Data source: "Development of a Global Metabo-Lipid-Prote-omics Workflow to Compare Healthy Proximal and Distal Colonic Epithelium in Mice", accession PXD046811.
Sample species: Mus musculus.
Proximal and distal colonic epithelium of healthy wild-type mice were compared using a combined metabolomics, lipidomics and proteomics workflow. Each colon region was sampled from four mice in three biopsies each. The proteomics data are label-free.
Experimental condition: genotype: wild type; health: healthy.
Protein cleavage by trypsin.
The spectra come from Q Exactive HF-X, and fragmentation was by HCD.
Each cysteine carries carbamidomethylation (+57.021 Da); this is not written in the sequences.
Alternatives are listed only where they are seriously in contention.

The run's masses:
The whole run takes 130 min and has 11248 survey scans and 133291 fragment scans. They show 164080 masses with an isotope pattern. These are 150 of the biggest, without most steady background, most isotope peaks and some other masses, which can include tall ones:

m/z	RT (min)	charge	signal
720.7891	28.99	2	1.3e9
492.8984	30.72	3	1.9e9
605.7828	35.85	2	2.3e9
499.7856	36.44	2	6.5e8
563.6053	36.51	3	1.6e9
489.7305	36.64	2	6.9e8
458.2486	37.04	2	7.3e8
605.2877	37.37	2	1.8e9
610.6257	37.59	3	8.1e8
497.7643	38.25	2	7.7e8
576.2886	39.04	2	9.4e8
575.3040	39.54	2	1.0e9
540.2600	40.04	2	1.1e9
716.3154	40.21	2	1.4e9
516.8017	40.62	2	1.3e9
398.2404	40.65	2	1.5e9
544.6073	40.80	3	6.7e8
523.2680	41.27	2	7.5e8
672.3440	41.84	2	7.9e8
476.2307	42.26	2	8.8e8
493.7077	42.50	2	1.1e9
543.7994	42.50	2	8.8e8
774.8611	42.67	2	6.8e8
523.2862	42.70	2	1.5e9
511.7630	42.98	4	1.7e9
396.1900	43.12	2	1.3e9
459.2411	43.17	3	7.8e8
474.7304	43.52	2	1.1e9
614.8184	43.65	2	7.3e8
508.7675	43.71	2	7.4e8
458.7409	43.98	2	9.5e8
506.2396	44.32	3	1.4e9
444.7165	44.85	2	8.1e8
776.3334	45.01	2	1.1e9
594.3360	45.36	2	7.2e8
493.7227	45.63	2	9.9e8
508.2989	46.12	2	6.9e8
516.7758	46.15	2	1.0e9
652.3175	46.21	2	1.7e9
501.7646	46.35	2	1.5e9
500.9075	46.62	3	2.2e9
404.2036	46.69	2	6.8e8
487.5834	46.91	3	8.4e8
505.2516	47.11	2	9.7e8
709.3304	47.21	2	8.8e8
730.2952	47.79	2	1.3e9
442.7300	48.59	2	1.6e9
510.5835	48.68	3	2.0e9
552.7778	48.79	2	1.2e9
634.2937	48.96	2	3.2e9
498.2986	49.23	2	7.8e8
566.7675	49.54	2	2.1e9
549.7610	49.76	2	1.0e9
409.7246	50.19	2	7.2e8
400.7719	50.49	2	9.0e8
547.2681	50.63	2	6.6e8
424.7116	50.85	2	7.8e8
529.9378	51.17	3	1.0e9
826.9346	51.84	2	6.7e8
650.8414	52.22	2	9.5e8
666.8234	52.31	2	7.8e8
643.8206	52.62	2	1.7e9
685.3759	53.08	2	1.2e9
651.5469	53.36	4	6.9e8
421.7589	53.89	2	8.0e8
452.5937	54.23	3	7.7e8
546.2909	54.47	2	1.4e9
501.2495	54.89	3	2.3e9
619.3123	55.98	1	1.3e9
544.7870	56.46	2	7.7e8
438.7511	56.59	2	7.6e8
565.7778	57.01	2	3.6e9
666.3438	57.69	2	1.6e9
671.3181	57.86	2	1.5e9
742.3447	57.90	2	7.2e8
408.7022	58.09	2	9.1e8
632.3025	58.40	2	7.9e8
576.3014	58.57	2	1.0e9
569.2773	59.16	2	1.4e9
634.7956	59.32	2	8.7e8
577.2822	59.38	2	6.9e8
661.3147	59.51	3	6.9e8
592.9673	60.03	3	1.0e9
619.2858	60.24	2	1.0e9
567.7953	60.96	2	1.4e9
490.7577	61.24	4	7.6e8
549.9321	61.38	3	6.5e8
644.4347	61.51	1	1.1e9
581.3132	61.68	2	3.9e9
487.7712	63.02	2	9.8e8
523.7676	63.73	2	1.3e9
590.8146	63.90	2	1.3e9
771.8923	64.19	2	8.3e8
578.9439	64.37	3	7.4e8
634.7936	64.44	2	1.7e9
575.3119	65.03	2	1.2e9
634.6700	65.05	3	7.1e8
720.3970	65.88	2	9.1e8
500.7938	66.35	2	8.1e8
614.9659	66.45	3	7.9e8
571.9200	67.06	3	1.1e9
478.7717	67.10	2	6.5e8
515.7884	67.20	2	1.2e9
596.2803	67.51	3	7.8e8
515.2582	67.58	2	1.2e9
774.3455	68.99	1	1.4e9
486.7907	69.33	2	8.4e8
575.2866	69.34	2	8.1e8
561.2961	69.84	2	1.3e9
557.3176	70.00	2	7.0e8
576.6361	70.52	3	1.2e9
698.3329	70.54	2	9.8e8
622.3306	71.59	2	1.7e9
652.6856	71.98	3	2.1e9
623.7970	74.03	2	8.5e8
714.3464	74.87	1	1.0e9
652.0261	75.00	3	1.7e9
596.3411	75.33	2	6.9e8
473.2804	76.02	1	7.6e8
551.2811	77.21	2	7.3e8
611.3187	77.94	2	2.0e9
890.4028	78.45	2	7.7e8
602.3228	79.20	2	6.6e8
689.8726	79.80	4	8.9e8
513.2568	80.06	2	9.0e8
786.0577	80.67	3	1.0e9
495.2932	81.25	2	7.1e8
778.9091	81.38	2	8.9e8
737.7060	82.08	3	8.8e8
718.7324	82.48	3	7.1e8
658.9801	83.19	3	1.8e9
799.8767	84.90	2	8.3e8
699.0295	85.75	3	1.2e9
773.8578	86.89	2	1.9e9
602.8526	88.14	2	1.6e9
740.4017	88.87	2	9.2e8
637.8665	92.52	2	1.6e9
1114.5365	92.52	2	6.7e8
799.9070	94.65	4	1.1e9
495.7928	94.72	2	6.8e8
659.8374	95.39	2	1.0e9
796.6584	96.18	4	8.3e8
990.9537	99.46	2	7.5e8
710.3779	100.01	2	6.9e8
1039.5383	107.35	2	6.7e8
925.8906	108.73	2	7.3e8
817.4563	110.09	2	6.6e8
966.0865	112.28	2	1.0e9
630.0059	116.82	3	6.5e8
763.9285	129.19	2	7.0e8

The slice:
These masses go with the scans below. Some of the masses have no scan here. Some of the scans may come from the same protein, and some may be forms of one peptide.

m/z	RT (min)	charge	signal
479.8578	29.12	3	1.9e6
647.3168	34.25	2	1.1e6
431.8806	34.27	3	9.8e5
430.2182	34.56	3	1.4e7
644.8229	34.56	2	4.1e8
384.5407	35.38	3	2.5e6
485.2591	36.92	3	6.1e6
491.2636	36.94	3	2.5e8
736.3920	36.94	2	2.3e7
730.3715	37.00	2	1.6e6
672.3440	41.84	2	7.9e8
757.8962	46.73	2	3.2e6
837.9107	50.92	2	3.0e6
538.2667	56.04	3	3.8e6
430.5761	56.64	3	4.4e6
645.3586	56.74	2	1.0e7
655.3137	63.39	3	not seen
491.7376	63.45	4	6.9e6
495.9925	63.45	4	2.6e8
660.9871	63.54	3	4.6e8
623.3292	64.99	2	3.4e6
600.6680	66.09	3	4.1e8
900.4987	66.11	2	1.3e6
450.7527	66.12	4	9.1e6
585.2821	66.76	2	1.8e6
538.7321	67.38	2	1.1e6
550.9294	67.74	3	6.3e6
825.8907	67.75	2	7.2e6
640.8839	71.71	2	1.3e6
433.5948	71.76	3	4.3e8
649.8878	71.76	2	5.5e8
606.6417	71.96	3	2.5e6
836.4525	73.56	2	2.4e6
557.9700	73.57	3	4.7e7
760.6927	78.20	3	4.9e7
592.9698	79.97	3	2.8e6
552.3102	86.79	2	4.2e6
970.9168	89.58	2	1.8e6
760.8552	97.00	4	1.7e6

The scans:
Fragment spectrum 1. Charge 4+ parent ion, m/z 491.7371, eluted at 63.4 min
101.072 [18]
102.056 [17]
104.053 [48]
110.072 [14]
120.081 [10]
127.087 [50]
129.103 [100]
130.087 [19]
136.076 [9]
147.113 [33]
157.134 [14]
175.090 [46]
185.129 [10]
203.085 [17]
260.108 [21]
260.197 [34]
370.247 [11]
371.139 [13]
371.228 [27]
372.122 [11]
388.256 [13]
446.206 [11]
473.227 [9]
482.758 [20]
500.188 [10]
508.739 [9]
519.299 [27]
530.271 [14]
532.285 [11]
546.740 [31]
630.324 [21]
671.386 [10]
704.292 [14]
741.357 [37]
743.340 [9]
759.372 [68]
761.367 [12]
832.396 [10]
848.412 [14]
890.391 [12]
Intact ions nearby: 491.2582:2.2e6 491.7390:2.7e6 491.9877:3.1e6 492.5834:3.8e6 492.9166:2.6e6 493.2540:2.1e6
Peak labels:
101.072  imm Q
102.056  imm E
104.053  imm M
129.103  y1-H2O
130.087  y1-NH3
147.113  y1
175.090  a2
203.085  b2
260.108  internal-MQ
260.197  y2
370.247  y3-H2O
371.228  y3-NH3
372.122  internal-Q[-17.0265]EM
388.256  y3
446.206  b4
519.299  y4
546.740  b9(2+)
630.324  y5-H2O
704.292  b6
741.357  y6-H2O
759.372  y6
832.396  b7
Peptide: AMKDEEKMELQ[-17.0265]EMQLK
Posterior probability: 75%
Source protein: Tropomyosin beta chain (Tpm2, P58774), if the peptide is right

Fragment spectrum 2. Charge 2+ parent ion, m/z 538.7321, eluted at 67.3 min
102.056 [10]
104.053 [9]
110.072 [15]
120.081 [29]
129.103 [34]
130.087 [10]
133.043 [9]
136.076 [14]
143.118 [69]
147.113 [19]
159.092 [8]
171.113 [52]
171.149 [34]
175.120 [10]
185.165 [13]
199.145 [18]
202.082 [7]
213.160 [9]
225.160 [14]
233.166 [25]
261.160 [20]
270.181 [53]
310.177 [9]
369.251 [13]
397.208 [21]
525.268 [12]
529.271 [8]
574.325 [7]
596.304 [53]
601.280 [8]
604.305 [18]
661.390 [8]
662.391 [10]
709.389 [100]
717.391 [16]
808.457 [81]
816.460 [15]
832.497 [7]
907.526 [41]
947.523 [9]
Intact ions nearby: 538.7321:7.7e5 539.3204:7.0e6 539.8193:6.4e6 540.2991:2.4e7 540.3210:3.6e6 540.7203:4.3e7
Peak labels:
102.056  imm E
120.081  imm F
129.103  y1-H2O
130.087  y1-NH3
133.043  a1
147.113  y1
601.280  y4
Peptide: CSEVFCFK
Posterior probability: 90%
Source protein: E3 ubiquitin-protein ligase ARIH2 (Arih2, Q9Z1K6)
Further peaks fit a co-eluting peptide: GIVVLAQSYK (2+), giving b2 171.113, b3 270.181, y2 310.177, b4 369.251, y3 397.208, y4 525.268, y5 596.304, y6 709.389, y7 808.457, y8 907.526

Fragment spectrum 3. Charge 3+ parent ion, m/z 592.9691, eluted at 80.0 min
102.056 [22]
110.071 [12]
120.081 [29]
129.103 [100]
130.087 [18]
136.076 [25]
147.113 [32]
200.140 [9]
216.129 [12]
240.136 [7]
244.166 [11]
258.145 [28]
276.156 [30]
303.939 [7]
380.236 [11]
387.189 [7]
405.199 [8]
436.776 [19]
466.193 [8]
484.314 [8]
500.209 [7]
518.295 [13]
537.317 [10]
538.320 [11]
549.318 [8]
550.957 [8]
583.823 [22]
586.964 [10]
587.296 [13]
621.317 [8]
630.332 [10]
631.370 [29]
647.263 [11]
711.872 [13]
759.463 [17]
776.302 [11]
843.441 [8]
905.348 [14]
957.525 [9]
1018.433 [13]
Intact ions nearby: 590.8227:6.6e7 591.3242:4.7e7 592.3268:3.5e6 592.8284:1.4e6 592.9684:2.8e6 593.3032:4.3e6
Peak labels:
102.056  a1
129.103  y1-H2O
130.087  y1-NH3
136.076  imm Y
147.113  y1
258.145  y2-H2O
276.156  y2
380.236  y6(2+)
387.189  y3-H2O
405.199  y3
436.776  y7(2+)
484.314  internal-EIKL
500.209  b4-H2O
586.964  precursor-H2O(3+)
587.296  precursor-NH3(3+)
621.317  b10-H2O(2+)
630.332  y10(2+)
631.370  y5
647.263  b5
711.872  y11(2+)
759.463  y6
776.302  b6
905.348  b7
1018.433  b8
Peptide: ED[-18.0106]KYEEEIKLLEEK
Posterior probability: 55%
Lower-ranked matches: E[-18.0106]DKYEEEIKLLEEK, probability 35%
Source protein: Tropomyosin beta chain (Tpm2, P58774)

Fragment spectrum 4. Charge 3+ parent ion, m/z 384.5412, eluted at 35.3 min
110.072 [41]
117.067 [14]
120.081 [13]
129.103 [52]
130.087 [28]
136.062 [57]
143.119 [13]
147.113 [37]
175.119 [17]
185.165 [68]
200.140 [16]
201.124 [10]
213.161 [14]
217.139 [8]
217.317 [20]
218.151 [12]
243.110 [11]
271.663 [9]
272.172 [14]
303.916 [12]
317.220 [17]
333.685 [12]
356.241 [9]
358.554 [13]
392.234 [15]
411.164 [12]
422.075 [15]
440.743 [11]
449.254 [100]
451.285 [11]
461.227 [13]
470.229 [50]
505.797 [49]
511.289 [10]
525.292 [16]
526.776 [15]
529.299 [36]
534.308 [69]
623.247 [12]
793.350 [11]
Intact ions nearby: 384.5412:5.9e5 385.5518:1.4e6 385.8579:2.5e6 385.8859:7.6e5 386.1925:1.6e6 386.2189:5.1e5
Peak labels:
110.072  imm H
129.103  y1-H2O
130.087  y1-NH3
147.113  y1
185.165  a2
200.140  y2-H2O
201.124  y2-NH3
213.161  b2
218.151  y2
317.220  y3
333.685  y6(2+)
411.164  internal-GTDH
461.227  y9-H2O(2+)
470.229  y9(2+)
511.289  y5-H2O
526.776  y10(2+)
529.299  y5
Peptide: VLGTDHPDVAK
Posterior probability: 99%
Source protein: Kinesin light chain 4 (Klc4, Q9DBS5)

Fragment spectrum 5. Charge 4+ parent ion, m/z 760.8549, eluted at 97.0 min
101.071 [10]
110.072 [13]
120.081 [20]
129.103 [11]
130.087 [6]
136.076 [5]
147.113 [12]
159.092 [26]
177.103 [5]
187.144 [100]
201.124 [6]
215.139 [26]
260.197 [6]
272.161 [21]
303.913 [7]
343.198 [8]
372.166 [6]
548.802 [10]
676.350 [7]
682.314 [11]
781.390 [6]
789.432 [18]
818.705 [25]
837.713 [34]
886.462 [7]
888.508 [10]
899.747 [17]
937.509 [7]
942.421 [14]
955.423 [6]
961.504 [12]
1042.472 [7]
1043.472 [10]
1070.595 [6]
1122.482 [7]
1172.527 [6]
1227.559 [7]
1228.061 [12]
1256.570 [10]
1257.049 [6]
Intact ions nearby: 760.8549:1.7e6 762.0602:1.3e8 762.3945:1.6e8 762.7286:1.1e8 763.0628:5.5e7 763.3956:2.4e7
Peak labels:
101.071  imm Q
110.072  imm H
129.103  y1-H2O
130.087  y1-NH3
147.113  y1
159.092  imm W
187.144  a2
215.139  b2
260.197  y2
272.161  b3
343.198  b4
372.166  internal-GAWG
548.802  y9(2+)
676.350  y5
789.432  y6
818.705  y20(3+)
837.713  y21(3+)
899.747  y22(3+)
942.421  y24(3+)
1042.472  y17(2+)
1122.482  y18(2+)
1227.559  y20(2+)
1228.061  y20(2+) isotope
Peptide: TLGAWGPLCSSHWDMEDAHVLCQQLK isolated at M+1
Posterior probability: 99%
Source protein: Scavenger receptor cysteine-rich type 1 protein M130 (Cd163, Q2VLH6)

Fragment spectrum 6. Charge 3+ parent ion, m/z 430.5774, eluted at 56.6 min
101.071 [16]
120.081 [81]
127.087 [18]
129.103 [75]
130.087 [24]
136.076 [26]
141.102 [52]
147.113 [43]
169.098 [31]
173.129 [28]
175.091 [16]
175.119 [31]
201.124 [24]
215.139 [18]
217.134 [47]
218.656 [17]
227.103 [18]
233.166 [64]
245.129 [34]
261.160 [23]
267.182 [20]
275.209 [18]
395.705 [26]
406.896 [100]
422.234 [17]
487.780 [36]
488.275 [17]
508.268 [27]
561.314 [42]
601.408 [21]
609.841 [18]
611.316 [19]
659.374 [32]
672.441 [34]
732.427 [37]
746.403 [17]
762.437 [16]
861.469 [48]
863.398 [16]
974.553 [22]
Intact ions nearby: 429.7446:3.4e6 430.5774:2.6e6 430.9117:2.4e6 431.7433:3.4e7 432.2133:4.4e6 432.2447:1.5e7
Peak labels:
101.071  imm Q
120.081  imm F
129.103  y1-H2O
130.087  y1-NH3
141.102  a2
147.113  y1
169.098  b2
275.209  y2
406.896  y10(3+)
422.234  y7-H2O(2+)
487.780  y8(2+)
561.314  y9(2+)
609.841  y10(2+)
732.427  y6
861.469  y7
974.553  y8
Peptide: APFLETDQLKK
Posterior probability: 99%
Source protein: CD166 antigen (Alcam, Q61490)

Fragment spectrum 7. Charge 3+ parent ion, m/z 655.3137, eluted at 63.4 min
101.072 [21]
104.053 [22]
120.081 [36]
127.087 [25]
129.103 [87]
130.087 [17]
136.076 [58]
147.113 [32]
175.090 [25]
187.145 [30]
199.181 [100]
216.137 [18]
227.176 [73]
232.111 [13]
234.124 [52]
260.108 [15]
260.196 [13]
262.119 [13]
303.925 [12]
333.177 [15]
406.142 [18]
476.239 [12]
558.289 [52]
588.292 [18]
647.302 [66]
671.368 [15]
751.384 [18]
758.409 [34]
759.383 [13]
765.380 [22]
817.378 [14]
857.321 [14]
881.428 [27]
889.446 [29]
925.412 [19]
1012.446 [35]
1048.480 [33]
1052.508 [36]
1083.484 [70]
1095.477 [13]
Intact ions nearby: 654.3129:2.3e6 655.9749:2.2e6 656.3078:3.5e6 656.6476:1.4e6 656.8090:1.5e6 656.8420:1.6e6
Peak labels:
101.072  imm Q
104.053  imm M
129.103  y1-H2O
130.087  y1-NH3
147.113  y1
175.090  a2
260.196  y2
817.378  y13(2+)
881.428  y14(2+)
Peptide: AMKDEEKMELQEMQ[-17.0265]LK
Posterior probability: 20%
Lower-ranked matches: AMKDEEKMELQ[-17.0265]EMQLK, probability 20%
Source protein: Tropomyosin beta chain (Tpm2, P58774), if the peptide is right

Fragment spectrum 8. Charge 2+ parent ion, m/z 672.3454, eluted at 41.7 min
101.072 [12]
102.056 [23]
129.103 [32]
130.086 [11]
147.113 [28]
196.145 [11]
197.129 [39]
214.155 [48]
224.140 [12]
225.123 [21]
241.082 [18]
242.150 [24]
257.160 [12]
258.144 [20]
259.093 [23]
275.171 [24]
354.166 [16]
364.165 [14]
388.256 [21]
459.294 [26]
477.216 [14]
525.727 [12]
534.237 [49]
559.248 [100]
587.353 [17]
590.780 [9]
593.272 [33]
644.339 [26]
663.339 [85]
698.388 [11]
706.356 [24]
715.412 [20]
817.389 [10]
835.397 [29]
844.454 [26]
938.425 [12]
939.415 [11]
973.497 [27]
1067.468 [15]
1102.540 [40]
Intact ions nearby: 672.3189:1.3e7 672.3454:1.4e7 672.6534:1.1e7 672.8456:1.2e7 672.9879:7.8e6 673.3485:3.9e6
Peak labels:
101.072  a1
102.056  imm E
129.103  y1-H2O
130.086  y1-NH3
147.113  y1
214.155  a2
224.140  b2-H2O
225.123  b2-NH3
241.082  internal-EE-H2O
242.150  b2
257.160  y2-H2O
258.144  y2-NH3
259.093  internal-EE
275.171  y2
354.166  b3-NH3
388.256  y3
459.294  y4
587.353  y5
663.339  precursor-H2O(2+)
698.388  y6-NH3
715.412  y6
844.454  y7
938.425  b8-H2O
939.415  b8-NH3
973.497  y8
1102.540  y9
Peptide: QLEEEQQALQK
Posterior probability: 99%
Source protein: Tropomyosin beta chain (Tpm2, P58774)
Further peaks fit a co-eluting peptide: TGVHHYSGNNIELGTACGK (3+), giving y3 364.165, y6 593.272, y7 706.356, y8 835.397, b10 1067.468

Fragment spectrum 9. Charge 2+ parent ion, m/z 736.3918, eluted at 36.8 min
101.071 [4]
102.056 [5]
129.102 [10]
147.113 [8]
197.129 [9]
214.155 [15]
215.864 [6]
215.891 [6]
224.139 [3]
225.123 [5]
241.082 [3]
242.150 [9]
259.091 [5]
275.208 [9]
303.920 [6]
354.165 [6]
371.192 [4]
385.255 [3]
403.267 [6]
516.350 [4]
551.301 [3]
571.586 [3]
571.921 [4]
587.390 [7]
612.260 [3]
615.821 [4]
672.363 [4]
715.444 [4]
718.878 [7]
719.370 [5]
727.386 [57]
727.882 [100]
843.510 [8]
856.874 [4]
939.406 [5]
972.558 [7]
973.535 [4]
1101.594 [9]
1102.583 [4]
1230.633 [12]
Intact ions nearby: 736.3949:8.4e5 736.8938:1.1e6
Compared with scan 8, the neutral mass is about 128.09 Da heavier. Recurring here: scan 8's b2 and y1. Moved by the same mass: scan 8's y2 to 403.267 (y3 here), y3 to 516.350 (y4 here), y4 to 587.390 (y5 here), y5 to 715.444 (y6 here), y6 to 843.510 (y7 here).
Peak labels:
101.071  a1
102.056  imm E
129.102  y1-H2O
147.113  y1
214.155  a2
224.139  b2-H2O
225.123  b2-NH3
241.082  internal-EE-H2O
242.150  b2
259.091  internal-EE
275.208  y2
354.165  b3-NH3
371.192  b3
385.255  y3-H2O
403.267  y3
516.350  y4
551.301  y9(2+)
587.390  y5
612.260  b5-NH3
615.821  y10(2+)
672.363  y11(2+)
715.444  y6
727.386  precursor-H2O(2+)
727.882  precursor-NH3(2+)
843.510  y7
939.406  b8-NH3
972.558  y8
1101.594  y9
1230.633  y10
Peptide: QLEEEQQALQKK
Posterior probability: 99%
Source protein: Tropomyosin beta chain (Tpm2, P58774)

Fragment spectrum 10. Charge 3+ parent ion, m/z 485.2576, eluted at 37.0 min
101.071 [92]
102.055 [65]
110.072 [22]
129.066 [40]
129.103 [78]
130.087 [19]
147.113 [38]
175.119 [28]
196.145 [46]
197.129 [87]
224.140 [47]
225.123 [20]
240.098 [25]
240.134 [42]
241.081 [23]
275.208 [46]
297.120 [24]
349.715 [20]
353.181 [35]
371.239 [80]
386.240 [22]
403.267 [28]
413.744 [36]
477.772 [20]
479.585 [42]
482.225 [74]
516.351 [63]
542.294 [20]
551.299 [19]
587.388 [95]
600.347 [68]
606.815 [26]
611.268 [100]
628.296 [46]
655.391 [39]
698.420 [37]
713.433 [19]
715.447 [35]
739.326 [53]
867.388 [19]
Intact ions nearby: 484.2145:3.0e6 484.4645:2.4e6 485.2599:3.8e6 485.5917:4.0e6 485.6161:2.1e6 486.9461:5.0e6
Relative to scan 9, the neutral mass is about 18.02 Da lighter. The peaks in common include that scan's y1, y2, y3, y4, y5 and y6. Moved by the same mass, divided by the ion's charge: scan 9's y9(2+) to 542.294, y10(2+) to 606.815.
Peak labels:
101.071  a1
102.055  imm E
129.103  y1-H2O
130.087  y1-NH3
147.113  y1
224.140  b2-H2O
225.123  b2-NH3
240.098  internal-E[-18.0106]Q
241.081  internal-EE[-18.0106]
275.208  y2
349.715  y6-NH3(2+)
353.181  b3-H2O
386.240  y3-NH3
403.267  y3
413.744  y7-NH3(2+)
477.772  y8(2+)
479.585  precursor-NH3(3+)
482.225  b4-H2O
516.351  y4
542.294  y9(2+)
587.388  y5
606.815  y10(2+)
611.268  b5
698.420  y6-NH3
715.447  y6
739.326  b6
867.388  b7
Peptide: QLEEE[-18.0106]QQALQKK
Posterior probability: 80%
Source protein: Tropomyosin beta chain (Tpm2, P58774), if the peptide is right

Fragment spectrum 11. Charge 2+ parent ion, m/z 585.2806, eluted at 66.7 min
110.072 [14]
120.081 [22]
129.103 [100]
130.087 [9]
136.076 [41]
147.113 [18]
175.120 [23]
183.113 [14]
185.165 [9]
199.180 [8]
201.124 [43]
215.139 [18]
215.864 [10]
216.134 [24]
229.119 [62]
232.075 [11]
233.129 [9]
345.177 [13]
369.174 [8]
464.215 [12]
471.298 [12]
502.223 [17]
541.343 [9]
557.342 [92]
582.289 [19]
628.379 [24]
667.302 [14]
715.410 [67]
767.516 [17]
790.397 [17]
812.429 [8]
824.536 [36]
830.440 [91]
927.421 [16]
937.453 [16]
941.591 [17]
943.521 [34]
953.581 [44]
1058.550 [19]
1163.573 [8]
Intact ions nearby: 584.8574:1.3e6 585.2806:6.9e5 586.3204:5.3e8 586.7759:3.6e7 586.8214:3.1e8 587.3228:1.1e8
Peak labels:
120.081  imm F
129.103  y1-H2O
130.087  y1-NH3
136.076  imm Y
147.113  y1
Peptide: YSEAVFYYK
Posterior probability: 60%
Source protein: Calpain-7 (Capn7, Q9R1S8), if the peptide is right
Further peaks fit a co-eluting peptide: SKEGPLLVLGR (2+), giving y1 175.120, b2 216.134, b3 345.177, y7 767.516, y8 824.536, y9 953.581

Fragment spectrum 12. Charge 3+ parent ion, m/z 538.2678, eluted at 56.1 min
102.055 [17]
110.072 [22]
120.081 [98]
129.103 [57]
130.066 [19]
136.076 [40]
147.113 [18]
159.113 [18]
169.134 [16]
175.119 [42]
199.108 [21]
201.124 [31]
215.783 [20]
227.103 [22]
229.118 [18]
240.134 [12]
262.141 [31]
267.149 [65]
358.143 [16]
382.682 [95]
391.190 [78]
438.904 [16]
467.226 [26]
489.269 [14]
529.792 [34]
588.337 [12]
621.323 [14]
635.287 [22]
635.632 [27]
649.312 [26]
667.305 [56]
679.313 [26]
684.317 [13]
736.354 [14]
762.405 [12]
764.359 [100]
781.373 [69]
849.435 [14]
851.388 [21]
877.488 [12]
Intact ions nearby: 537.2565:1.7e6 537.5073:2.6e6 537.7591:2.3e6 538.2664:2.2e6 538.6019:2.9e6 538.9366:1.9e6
Peak labels:
102.055  imm E
136.076  imm Y
175.119  y1
201.124  a2
229.118  b2
382.682  y6(2+)
467.226  y3
667.305  y5
762.405  b6
764.359  y6
849.435  b7
851.388  y7
Peptide: VEKYEISPEAYER
Posterior probability: 99%
Source protein: Tubulin-folding cofactor B (Tbcb, Q9D1E6)

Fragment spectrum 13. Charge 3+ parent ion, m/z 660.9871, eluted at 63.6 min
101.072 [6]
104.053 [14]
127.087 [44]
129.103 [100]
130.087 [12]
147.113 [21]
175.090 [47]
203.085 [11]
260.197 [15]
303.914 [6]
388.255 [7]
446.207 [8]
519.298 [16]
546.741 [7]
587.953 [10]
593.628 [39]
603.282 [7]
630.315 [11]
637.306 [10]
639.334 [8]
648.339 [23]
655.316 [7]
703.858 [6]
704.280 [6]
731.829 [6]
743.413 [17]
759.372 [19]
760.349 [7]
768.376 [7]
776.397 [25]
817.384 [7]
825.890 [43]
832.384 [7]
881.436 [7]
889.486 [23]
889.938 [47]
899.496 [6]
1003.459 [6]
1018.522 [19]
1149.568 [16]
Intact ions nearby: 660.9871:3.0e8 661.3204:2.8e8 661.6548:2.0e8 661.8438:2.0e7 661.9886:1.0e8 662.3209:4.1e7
Peak labels:
101.072  imm Q
104.053  imm M
129.103  y1-H2O
130.087  y1-NH3
147.113  y1
175.090  a2
203.085  b2
260.197  y2
388.255  y3
446.207  b4
519.298  y4
546.741  b9(2+)
593.628  y14(3+)
603.282  b10(2+)
637.306  y15(3+)
639.334  y10(2+)
648.339  y5
655.316  precursor-NH3(3+)
703.858  y11(2+)
731.829  b12(2+)
759.372  y6-NH3
768.376  y12(2+)
776.397  y6
817.384  y13-NH3(2+)
825.890  y13(2+)
832.384  b7
889.486  y7
889.938  y14(2+)
1018.522  y8
1149.568  y9
Peptide: AMKDEEKMELQEMQLK
Posterior probability: 99%
Source protein: Tropomyosin beta chain (Tpm2, P58774)

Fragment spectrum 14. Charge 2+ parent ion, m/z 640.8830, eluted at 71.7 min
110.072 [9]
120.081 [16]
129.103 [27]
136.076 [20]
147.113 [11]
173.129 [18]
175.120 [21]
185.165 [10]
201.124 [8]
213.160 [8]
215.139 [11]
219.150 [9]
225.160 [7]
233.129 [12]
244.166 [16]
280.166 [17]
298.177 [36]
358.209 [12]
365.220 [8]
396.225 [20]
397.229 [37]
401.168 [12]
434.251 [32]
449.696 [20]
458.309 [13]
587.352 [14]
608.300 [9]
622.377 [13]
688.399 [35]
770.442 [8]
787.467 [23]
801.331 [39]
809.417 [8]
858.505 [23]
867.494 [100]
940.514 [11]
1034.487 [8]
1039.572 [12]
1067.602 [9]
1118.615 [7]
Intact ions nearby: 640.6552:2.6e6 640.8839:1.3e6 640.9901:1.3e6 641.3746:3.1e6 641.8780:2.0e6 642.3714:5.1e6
Peak labels:
175.120  y1
225.160  b2-NH3
809.417  y7-H2O
940.514  y8
1039.572  y9
Peptide: KLVILE[-18.0106]GELER
Posterior probability: 15%
Lower-ranked matches: KLVILEGE[-18.0106]LER, probability 10%; KLVILEGELE[-18.0106]R, probability 10%
Source protein: Tropomyosin beta chain (Tpm2, P58774), if the peptide is right

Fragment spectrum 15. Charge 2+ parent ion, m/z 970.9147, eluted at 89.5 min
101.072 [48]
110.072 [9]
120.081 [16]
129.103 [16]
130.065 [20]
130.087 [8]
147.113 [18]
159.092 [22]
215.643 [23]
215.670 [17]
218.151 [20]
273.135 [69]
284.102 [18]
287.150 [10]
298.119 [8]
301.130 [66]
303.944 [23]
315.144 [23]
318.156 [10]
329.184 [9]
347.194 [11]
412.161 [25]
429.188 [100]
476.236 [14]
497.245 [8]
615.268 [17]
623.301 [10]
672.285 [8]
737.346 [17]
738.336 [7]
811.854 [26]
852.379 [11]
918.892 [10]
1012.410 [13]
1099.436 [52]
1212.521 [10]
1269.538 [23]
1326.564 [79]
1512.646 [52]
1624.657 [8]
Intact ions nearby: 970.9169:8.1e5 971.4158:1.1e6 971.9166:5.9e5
Peak labels:
101.072  imm Q
120.081  imm F
129.103  y1-H2O
130.087  y1-NH3
147.113  y1
159.092  imm W
218.151  y2
273.135  a2
284.102  b2-NH3
287.150  internal-WQ-CO
301.130  b2
315.144  internal-WQ
329.184  y3-H2O
347.194  y3
412.161  b3-NH3
429.188  b3
476.236  y4
615.268  b4
623.301  y5
672.285  b5
737.346  y6
811.854  y14-H2O(2+)
852.379  y7
1012.410  y8
1099.436  y9
1212.521  y10
1269.538  y11
1326.564  y12
1512.646  y13
Peptide: NWQWGGLSCDNFEEAK
Posterior probability: 99%
Source protein: Scavenger receptor cysteine-rich type 1 protein M130 (Cd163, Q2VLH6)

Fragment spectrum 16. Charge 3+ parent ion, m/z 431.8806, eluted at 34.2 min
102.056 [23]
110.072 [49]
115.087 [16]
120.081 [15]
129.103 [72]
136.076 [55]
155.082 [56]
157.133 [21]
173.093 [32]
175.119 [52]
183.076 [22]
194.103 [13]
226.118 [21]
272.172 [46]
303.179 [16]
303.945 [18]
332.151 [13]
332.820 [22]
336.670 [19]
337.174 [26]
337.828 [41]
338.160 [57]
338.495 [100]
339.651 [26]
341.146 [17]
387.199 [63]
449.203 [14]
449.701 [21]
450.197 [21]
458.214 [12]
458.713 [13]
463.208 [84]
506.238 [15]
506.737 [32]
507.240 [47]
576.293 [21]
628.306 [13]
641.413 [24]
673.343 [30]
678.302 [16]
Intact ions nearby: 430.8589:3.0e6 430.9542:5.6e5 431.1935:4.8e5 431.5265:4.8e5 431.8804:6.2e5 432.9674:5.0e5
Peak labels:
102.056  imm E
136.076  imm Y
175.119  y1
303.179  y2
337.174  y5(2+)
463.208  y3
576.293  y4
673.343  y5
Peptide: YKEAEPLCQR
Posterior probability: 99%
Source protein: Kinesin light chain 4 (Klc4, Q9DBS5)

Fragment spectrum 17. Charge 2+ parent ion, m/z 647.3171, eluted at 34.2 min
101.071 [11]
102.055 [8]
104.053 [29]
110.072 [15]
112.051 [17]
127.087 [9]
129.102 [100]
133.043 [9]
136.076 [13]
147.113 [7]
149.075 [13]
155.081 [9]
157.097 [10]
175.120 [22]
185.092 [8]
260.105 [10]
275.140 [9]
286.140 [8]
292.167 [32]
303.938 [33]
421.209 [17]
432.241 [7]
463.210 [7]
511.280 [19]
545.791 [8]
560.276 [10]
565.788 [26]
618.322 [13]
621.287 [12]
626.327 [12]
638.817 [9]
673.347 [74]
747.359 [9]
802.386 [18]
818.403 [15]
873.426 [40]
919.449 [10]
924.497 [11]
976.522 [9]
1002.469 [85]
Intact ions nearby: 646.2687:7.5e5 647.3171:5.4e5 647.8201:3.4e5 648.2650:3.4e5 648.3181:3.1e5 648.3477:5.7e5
Same neutral mass as scan 16, in a different charge state and at about the same time. Shared peaks include scan 16's y1, y3 and y5.
Peak labels:
101.071  imm Q
102.055  imm E
133.043  imm C(cam)
136.076  imm Y
175.120  y1
275.140  b2-NH3
292.167  b2
421.209  b3
463.210  y3
565.788  y9(2+)
621.287  b5
673.347  y5
802.386  y6
873.426  y7
1002.469  y8
Peptide: YKEAEPLCQR
Posterior probability: 99%
Source protein: Kinesin light chain 4 (Klc4, Q9DBS5)

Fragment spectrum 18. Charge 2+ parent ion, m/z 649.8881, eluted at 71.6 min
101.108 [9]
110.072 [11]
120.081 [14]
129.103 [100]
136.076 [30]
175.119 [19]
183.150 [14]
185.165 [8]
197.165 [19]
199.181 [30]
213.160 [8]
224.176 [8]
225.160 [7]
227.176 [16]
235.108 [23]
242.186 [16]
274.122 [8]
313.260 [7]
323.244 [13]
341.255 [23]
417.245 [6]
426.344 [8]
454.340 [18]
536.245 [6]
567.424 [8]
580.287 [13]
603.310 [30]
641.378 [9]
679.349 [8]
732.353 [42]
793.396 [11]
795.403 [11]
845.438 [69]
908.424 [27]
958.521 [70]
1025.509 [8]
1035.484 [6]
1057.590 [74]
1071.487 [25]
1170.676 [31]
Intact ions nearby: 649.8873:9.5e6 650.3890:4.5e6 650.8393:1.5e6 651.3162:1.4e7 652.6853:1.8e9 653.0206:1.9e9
Peak labels:
101.108  a1
175.119  y1
185.165  internal-LV-CO
199.181  internal-IL-CO
213.160  internal-LV
224.176  b2-H2O
225.160  b2-NH3
227.176  internal-IL
242.186  b2
313.260  a3
323.244  b3-H2O
341.255  b3
417.245  y3
426.344  a4
454.340  b4
567.424  b5
603.310  y5
641.378  precursor-NH3(2+)
732.353  y6
845.438  y7
958.521  y8
1057.590  y9
1170.676  y10
Peptide: KLVILEGELER
Posterior probability: 99%
Source protein: Tropomyosin beta chain (Tpm2, P58774)

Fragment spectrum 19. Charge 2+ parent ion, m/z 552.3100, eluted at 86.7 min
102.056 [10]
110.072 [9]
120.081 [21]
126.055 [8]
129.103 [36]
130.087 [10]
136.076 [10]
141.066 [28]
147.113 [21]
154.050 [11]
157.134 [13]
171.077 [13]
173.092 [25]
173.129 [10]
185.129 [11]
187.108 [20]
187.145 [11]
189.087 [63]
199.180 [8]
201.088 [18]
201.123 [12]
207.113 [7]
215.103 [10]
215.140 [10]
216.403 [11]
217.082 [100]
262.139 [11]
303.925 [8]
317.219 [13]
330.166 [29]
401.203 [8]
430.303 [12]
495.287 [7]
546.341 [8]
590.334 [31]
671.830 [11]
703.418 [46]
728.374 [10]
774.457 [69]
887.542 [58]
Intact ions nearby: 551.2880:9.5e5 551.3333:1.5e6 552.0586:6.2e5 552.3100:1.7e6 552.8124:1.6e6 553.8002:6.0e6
Peak labels:
102.056  imm E
129.103  y1-H2O
130.087  y1-NH3
147.113  y1
157.134  internal-LA-CO
185.129  internal-LA
189.087  a2
217.082  b2
317.219  y3
330.166  b3
401.203  b4
430.303  y4
590.334  y5
703.418  y6
774.457  y7
887.542  y8
Peptide: SELALCLGLK
Posterior probability: 99%
Source protein: Secretagogin (Scgn, Q91WD9)

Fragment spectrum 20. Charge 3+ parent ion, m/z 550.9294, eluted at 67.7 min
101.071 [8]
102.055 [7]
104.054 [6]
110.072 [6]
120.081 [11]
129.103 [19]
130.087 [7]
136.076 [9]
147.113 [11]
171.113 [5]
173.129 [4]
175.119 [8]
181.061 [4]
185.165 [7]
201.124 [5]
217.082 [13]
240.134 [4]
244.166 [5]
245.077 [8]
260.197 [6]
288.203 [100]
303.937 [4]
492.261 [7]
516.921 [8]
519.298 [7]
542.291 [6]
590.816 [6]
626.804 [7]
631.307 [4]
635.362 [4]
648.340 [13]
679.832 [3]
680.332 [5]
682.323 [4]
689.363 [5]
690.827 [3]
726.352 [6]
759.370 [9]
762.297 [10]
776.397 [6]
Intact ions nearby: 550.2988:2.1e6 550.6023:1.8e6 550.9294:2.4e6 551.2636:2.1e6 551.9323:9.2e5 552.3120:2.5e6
Compared with scan 13, the neutral mass is about 330.17 Da lighter. Recurring here: that scan's y1, y2, y4, y5 and y6.
Peak labels:
101.071  imm Q
102.055  imm E
104.054  imm M
129.103  y1-H2O
130.087  y1-NH3
147.113  y1
217.082  a2
245.077  b2
260.197  y2
519.298  y4
631.307  y5-NH3
648.340  y5
759.370  y6-NH3
762.297  b6
776.397  y6
Peptide: DEEKMELQEMQLK
Posterior probability: 99%
Source protein: Tropomyosin beta chain (Tpm2, P58774)

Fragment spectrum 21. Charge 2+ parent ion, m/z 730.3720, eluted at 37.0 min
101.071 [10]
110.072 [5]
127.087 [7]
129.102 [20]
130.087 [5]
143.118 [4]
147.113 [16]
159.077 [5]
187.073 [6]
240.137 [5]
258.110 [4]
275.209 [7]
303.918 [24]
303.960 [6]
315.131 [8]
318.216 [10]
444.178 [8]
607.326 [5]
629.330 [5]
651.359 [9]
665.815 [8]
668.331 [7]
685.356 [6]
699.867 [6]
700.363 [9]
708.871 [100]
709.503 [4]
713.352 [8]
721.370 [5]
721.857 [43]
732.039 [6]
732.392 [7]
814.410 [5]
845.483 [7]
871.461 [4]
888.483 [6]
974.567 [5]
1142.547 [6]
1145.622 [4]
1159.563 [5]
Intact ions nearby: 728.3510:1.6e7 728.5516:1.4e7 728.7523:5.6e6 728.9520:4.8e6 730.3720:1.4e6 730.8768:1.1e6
Peak labels:
101.071  imm Q
129.102  y1-H2O
130.087  y1-NH3
147.113  y1
159.077  a2
187.073  b2
315.131  b3
318.216  y2
444.178  b4
629.330  y5-NH3
668.331  b6-NH3
685.356  b6
721.370  precursor-H2O(2+)
721.857  precursor-NH3(2+)
814.410  b7
871.461  y7-NH3
888.483  y7
1142.547  b10
1145.622  y9
Peptide: DAQEKLEQAEK[+43.0058]K
Posterior probability: 90%
Source protein: Tropomyosin beta chain (Tpm2, P58774)

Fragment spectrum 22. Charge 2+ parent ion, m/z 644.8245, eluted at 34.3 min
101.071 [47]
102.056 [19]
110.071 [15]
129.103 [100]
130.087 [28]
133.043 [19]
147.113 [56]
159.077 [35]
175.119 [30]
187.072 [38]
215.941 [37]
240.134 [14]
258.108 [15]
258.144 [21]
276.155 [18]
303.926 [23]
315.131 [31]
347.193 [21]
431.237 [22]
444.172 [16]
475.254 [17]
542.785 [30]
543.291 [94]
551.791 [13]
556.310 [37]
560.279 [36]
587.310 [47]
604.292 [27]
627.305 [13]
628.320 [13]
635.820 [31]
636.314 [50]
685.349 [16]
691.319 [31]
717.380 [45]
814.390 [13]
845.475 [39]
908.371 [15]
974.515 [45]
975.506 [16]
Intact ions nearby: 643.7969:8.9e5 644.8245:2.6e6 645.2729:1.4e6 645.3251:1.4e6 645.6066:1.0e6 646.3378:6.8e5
Compared with scan 21, this peptide measures about 171.10 Da lighter. The peaks in common include that scan's b2, b3, b4, b6 and y1. Shifted by that mass: scan 21's y7 to 717.380 (y6 here), y9 to 974.515 (y8 here).
Peak labels:
101.071  imm Q
102.056  imm E
129.103  y1-H2O
130.087  y1-NH3
147.113  y1
159.077  a2
187.072  b2
258.108  internal-QE
258.144  y2-H2O
276.155  y2
315.131  b3
347.193  y3
444.172  b4
475.254  y4
542.785  y9-H2O(2+)
551.791  y9(2+)
587.310  y10(2+)
604.292  y5
635.820  precursor-H2O(2+)
636.314  precursor-NH3(2+)
685.349  b6
717.380  y6
814.390  b7
845.475  y7
974.515  y8
Peptide: DAQEKLEQAEK
Posterior probability: 99%
Source protein: Tropomyosin beta chain (Tpm2, P58774)
Further peaks fit a co-eluting peptide: VSEGHVEQCGCMEGQAR (3+), giving y1 175.119, y4 431.237, y5 560.279, y6 691.319, y8 908.371

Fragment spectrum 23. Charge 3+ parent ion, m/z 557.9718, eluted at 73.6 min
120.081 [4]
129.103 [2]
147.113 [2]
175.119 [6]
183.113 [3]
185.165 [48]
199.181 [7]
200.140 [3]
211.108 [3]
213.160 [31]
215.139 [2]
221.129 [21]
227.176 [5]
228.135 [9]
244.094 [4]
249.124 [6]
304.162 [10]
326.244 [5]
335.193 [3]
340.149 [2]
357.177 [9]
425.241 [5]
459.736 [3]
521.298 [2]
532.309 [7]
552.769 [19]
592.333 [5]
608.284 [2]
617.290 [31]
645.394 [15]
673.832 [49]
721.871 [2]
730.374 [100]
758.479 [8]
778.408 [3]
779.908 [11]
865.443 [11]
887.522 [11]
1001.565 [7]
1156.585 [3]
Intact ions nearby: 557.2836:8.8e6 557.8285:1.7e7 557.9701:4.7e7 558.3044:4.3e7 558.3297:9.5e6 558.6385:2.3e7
Peak labels:
175.119  y1
185.165  a2
199.181  internal-IL-CO
213.160  b2
227.176  internal-IL
304.162  y2
326.244  b3
459.736  y7(2+)
552.769  y9(2+)
608.284  y10-H2O(2+)
617.290  y10(2+)
673.832  y11(2+)
730.374  y12(2+)
779.908  y13(2+)
Peptide: LVILEGELERSEER
Posterior probability: 90%
Source protein: Tropomyosin beta chain (Tpm2, P58774)

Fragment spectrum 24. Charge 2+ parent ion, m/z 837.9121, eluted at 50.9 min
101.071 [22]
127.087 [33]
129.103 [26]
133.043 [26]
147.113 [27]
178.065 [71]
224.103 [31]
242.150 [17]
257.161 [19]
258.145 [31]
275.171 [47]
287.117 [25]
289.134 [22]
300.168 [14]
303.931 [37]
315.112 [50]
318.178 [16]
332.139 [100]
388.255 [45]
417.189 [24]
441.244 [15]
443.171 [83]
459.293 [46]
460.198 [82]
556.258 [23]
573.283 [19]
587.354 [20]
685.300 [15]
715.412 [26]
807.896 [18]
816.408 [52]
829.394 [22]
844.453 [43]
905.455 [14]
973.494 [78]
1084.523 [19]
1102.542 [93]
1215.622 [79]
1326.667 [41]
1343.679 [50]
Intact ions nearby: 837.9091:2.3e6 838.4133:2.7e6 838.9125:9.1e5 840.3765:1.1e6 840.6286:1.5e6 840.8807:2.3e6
Against scan 8, this peptide measures about 331.13 Da heavier. Shared peaks include that scan's y2, y3, y4, y5, y6, y7, y8 and y9. Moved by the same mass: that scan's b2 to 573.283 (b4 here).
Peak labels:
101.071  imm Q
129.103  y1-H2O
133.043  a1
147.113  y1
242.150  internal-QL
257.161  y2-H2O
258.145  y2-NH3
275.171  y2
300.168  internal-K[+43.0058]Q
315.112  b2-NH3
332.139  b2
388.255  y3
441.244  internal-QQAL
443.171  b3-NH3
459.293  y4
460.198  b3
556.258  b4-NH3
573.283  b4
587.354  y5
685.300  b5-NH3
715.412  y6
829.394  precursor-NH3(2+)
844.453  y7
973.494  y8
1084.523  y9-H2O
1102.542  y9
1215.622  y10
1326.667  y11-NH3
1343.679  y11
Peptide: CK[+43.0058]QLEEEQQALQK
Posterior probability: 85%
Lower-ranked matches: [+43.0058]-CKQLEEEQQALQK, probability 5%
Source protein: Tropomyosin beta chain (Tpm2, P58774)

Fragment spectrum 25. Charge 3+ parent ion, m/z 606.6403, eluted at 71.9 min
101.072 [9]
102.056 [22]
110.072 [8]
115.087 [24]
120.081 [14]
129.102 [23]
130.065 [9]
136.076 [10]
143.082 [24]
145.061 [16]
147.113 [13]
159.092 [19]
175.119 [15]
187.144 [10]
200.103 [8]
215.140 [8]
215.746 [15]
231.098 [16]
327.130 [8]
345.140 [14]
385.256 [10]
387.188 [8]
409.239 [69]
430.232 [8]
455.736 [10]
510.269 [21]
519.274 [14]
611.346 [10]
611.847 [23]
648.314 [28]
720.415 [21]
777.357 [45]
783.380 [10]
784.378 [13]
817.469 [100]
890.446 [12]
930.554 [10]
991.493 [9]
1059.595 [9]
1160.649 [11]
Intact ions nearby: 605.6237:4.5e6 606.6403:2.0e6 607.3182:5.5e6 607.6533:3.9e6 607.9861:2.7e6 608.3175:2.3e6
Peak labels:
101.072  a1
102.056  imm E
175.119  y1
455.736  b9-H2O(2+)
519.274  y4
648.314  y5
777.357  y6
890.446  y7
991.493  y8
Peptide: QGKLEAAETLEECALR
Posterior probability: 90%
Source protein: Kinesin light chain 4 (Klc4, Q9DBS5)
Further peaks fit a co-eluting peptide: AASDIAMTELPPTHPIR (3+), giving b2 143.082, b4 345.140, y3 385.256, y6 720.415, y7 817.469, y8 930.554, y9 1059.595, y10 1160.649

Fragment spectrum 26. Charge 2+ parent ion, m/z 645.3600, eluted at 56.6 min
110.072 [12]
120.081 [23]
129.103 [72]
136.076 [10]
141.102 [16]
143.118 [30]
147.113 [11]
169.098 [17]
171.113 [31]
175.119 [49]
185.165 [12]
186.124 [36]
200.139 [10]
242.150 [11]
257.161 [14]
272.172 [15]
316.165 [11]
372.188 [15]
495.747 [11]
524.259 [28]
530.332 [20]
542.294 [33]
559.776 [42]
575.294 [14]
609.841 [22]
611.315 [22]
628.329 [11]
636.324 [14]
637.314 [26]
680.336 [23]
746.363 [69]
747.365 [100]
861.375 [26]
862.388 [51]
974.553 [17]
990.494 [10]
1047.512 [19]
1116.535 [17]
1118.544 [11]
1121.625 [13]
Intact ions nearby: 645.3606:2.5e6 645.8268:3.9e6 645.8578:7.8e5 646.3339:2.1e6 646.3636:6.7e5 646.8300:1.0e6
Same neutral mass as scan 6, at another charge and at about the same time. Shared peaks include that scan's b2, y1, y8 and y10(2+).
Peak labels:
120.081  imm F
129.103  y1-H2O
141.102  a2
147.113  y1
169.098  b2
316.165  b3
609.841  y10(2+)
974.553  y8
1121.625  y9
Peptide: APFLETDQLKK
Posterior probability: 90%
Source protein: CD166 antigen (Alcam, Q61490)

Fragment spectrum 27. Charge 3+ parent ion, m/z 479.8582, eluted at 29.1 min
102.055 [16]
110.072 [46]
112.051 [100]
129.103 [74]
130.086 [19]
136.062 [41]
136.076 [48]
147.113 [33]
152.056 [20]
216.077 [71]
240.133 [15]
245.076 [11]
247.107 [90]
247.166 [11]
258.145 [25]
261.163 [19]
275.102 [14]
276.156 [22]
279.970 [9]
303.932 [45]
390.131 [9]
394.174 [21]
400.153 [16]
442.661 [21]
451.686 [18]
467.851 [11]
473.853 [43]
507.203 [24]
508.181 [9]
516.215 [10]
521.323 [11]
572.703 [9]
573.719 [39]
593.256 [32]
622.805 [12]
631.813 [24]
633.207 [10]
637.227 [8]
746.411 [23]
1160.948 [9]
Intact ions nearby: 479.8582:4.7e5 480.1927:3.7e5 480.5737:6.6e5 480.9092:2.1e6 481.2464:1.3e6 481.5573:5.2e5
Peak labels:
102.055  imm E
110.072  imm H
129.103  y1-H2O
130.086  y1-NH3
136.076  imm Y
147.113  y1
245.076  internal-DE
258.145  y2-H2O
275.102  b2-NH3
276.156  y2
390.131  b3-NH3
394.174  y7(2+)
442.661  b8-H2O(2+)
451.686  y8(2+)
473.853  precursor-H2O(3+)
507.203  y9-H2O(2+)
508.181  b9-H2O(2+)
516.215  y9(2+)
572.703  b10-H2O(2+)
573.719  y10(2+)
593.256  y5
633.207  b5-H2O
637.227  b11-H2O(2+)
Peptide: QYDEDGHGMEEK
Posterior probability: 99%
Source protein: Kinesin light chain 4 (Klc4, Q9DBS5)

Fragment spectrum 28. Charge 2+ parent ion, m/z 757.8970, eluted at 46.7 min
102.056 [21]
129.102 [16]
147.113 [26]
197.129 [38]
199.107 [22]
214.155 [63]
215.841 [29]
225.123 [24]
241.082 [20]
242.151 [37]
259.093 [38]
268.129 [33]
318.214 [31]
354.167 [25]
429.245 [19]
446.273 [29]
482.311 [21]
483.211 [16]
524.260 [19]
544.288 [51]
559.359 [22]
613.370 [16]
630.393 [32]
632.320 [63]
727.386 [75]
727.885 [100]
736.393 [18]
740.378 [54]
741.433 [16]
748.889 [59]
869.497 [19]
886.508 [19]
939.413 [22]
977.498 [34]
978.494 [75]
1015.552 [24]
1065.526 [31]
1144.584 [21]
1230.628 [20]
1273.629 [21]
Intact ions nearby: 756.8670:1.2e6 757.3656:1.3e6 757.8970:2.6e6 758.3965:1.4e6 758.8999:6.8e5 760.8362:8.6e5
Against scan 9, this peptide measures about 43.01 Da heavier. Shared peaks include scan 9's b2 and y1. Moved by the same mass: scan 9's y2 to 318.214, y3 to 446.273, y4 to 559.359, y5 to 630.393, y7 to 886.508.
Peak labels:
102.056  imm E
129.102  y1-H2O
147.113  y1
214.155  a2
225.123  b2-NH3
241.082  internal-EE-H2O
242.151  b2
259.093  internal-EE
318.214  y2
354.167  b3-NH3
429.245  y3-NH3
446.273  y3
483.211  b4-NH3
559.359  y4
613.370  y5-NH3
630.393  y5
741.433  y6-NH3
748.889  precursor-H2O(2+)
869.497  y7-NH3
886.508  y7
939.413  b8-NH3
1015.552  y8
1144.584  y9
1273.629  y10
Peptide: QLEEEQQALQK[+43.0058]K
Posterior probability: 90%
Source protein: Tropomyosin beta chain (Tpm2, P58774)

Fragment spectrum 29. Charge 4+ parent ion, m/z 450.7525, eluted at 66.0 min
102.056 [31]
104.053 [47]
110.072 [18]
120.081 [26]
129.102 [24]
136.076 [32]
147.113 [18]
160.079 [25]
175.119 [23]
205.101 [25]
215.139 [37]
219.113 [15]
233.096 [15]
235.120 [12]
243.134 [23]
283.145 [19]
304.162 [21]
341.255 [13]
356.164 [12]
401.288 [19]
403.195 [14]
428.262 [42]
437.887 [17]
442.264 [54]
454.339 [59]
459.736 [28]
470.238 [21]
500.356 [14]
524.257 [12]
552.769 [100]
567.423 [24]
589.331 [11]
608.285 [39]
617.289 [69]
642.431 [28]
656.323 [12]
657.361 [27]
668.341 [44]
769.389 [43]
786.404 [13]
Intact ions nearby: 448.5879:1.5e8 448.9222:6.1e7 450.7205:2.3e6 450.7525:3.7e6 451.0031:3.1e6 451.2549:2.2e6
Compared with scan 23, this peptide measures about 128.09 Da heavier. Recurring here: scan 23's y1, y2, y7(2+), y9(2+) and y10(2+). Moved by the same mass: scan 23's b2 to 341.255 (b3 here), b3 to 454.339 (b4 here).
Peak labels:
102.056  imm E
175.119  y1
304.162  y2
341.255  b3
403.195  y6(2+)
454.339  b4
459.736  y7(2+)
524.257  y8(2+)
552.769  y9(2+)
567.423  b5
608.285  y10-H2O(2+)
617.289  y10(2+)
Peptide: KLVILEGELERSEER
Posterior probability: 98%
Source protein: Tropomyosin beta chain (Tpm2, P58774)

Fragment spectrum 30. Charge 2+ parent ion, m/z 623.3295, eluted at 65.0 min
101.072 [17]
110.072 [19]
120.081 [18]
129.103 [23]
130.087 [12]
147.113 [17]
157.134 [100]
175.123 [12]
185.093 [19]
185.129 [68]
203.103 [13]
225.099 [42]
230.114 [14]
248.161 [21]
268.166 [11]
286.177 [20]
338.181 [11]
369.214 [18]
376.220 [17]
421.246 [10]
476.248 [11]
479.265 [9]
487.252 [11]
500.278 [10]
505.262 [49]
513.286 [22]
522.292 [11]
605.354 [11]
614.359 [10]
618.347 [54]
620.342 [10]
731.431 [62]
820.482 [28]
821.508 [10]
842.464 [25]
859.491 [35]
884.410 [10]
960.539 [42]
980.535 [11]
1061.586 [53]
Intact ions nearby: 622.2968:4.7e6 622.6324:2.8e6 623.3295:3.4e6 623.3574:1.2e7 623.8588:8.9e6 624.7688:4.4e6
Peak labels:
101.072  imm Q
129.103  y1-H2O
130.087  y1-NH3
147.113  y1
500.278  y4-NH3
Peptide: CAGIVEVEIQK
Posterior probability: 60%
Source protein: Scavenger receptor cysteine-rich type 1 protein M130 (Cd163, Q2VLH6), if the peptide is right
Further peaks fit a co-eluting peptide: ALTTQLIEQTK (2+), giving b2 185.129, y2 248.161, b3 286.177, y3 376.220, y4 505.262, y5 618.347, y6 731.431, y7 859.491, y8 960.539, y9 1061.586

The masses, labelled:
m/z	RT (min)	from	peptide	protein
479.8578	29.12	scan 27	QYDEDGHGMEEK	Klc4
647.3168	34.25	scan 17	YKEAEPLCQR	Klc4
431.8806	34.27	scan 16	YKEAEPLCQR	Klc4
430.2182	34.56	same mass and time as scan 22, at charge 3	DAQEKLEQAEK	Tpm2
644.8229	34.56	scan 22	DAQEKLEQAEK	Tpm2
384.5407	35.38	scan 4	VLGTDHPDVAK	Klc4
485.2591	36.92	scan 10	QLEEE[-18.0106]QQALQKK (uncertain)	Tpm2, if the peptide is right
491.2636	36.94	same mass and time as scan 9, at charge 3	QLEEEQQALQKK	Tpm2
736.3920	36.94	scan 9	QLEEEQQALQKK	Tpm2
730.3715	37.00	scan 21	DAQEKLEQAEK[+43.0058]K	Tpm2
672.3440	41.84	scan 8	QLEEEQQALQK	Tpm2
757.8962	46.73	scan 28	QLEEEQQALQK[+43.0058]K	Tpm2
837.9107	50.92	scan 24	CK[+43.0058]QLEEEQQALQK (site uncertain)	Tpm2
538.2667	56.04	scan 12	VEKYEISPEAYER	Tbcb
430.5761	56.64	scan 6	APFLETDQLKK	Alcam
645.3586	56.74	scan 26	APFLETDQLKK	Alcam
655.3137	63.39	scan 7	AMKDEEKMELQEMQ[-17.0265]LK (only a guess)	Tpm2, if the peptide is right
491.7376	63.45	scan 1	AMKDEEKMELQ[-17.0265]EMQLK (uncertain)	Tpm2, if the peptide is right
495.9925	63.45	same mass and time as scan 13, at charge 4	AMKDEEKMELQEMQLK	Tpm2
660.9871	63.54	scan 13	AMKDEEKMELQEMQLK	Tpm2
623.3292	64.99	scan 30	CAGIVEVEIQK (uncertain)	Cd163, if the peptide is right
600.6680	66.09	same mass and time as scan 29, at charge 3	KLVILEGELERSEER	Tpm2
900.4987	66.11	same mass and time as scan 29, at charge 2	KLVILEGELERSEER	Tpm2
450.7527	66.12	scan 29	KLVILEGELERSEER	Tpm2
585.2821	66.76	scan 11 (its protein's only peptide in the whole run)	YSEAVFYYK (uncertain)	Capn7, if the peptide is right (rests on one peptide)
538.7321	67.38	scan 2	CSEVFCFK	Arih2
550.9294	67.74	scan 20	DEEKMELQEMQLK	Tpm2
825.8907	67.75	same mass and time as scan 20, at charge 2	DEEKMELQEMQLK	Tpm2
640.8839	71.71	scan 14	KLVILE[-18.0106]GELER (only a guess)	Tpm2, if the peptide is right
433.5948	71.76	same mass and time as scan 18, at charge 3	KLVILEGELER	Tpm2
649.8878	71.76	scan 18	KLVILEGELER	Tpm2
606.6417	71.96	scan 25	QGKLEAAETLEECALR	Klc4
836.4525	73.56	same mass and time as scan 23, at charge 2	LVILEGELERSEER	Tpm2
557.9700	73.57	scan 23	LVILEGELERSEER	Tpm2
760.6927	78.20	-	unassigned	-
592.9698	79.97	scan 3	ED[-18.0106]KYEEEIKLLEEK (site uncertain)	Tpm2
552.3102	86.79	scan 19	SELALCLGLK	Scgn
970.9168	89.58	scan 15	NWQWGGLSCDNFEEAK	Cd163
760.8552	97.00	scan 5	TLGAWGPLCSSHWDMEDAHVLCQQLK isolated at M+1	Cd163

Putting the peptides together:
- Scans 3, 8, 9, 13, 18, 20, 21, 22, 23, 24, 28 and 29: 11 peptides of Tropomyosin beta chain (Tpm2, P58774). These scans cover residues 36-49, 66-77, 134-149, 168-182 and 218-231 of its 284 residues. Scans 1, 7, 10 and 14 may belong here too.
- Scans 4, 16, 17, 25 and 27: 4 peptides of Kinesin light chain 4 (Klc4, Q9DBS5). These scans cover residues 155-166, 311-320, 328-338 and 477-492 of its 619 residues.
- Scans 5 and 15: 2 peptides of Scavenger receptor cysteine-rich type 1 protein M130 (Cd163, Q2VLH6). These scans cover residues 453-468 and 599-624 of its 1121 residues. Scan 30 may belong here too.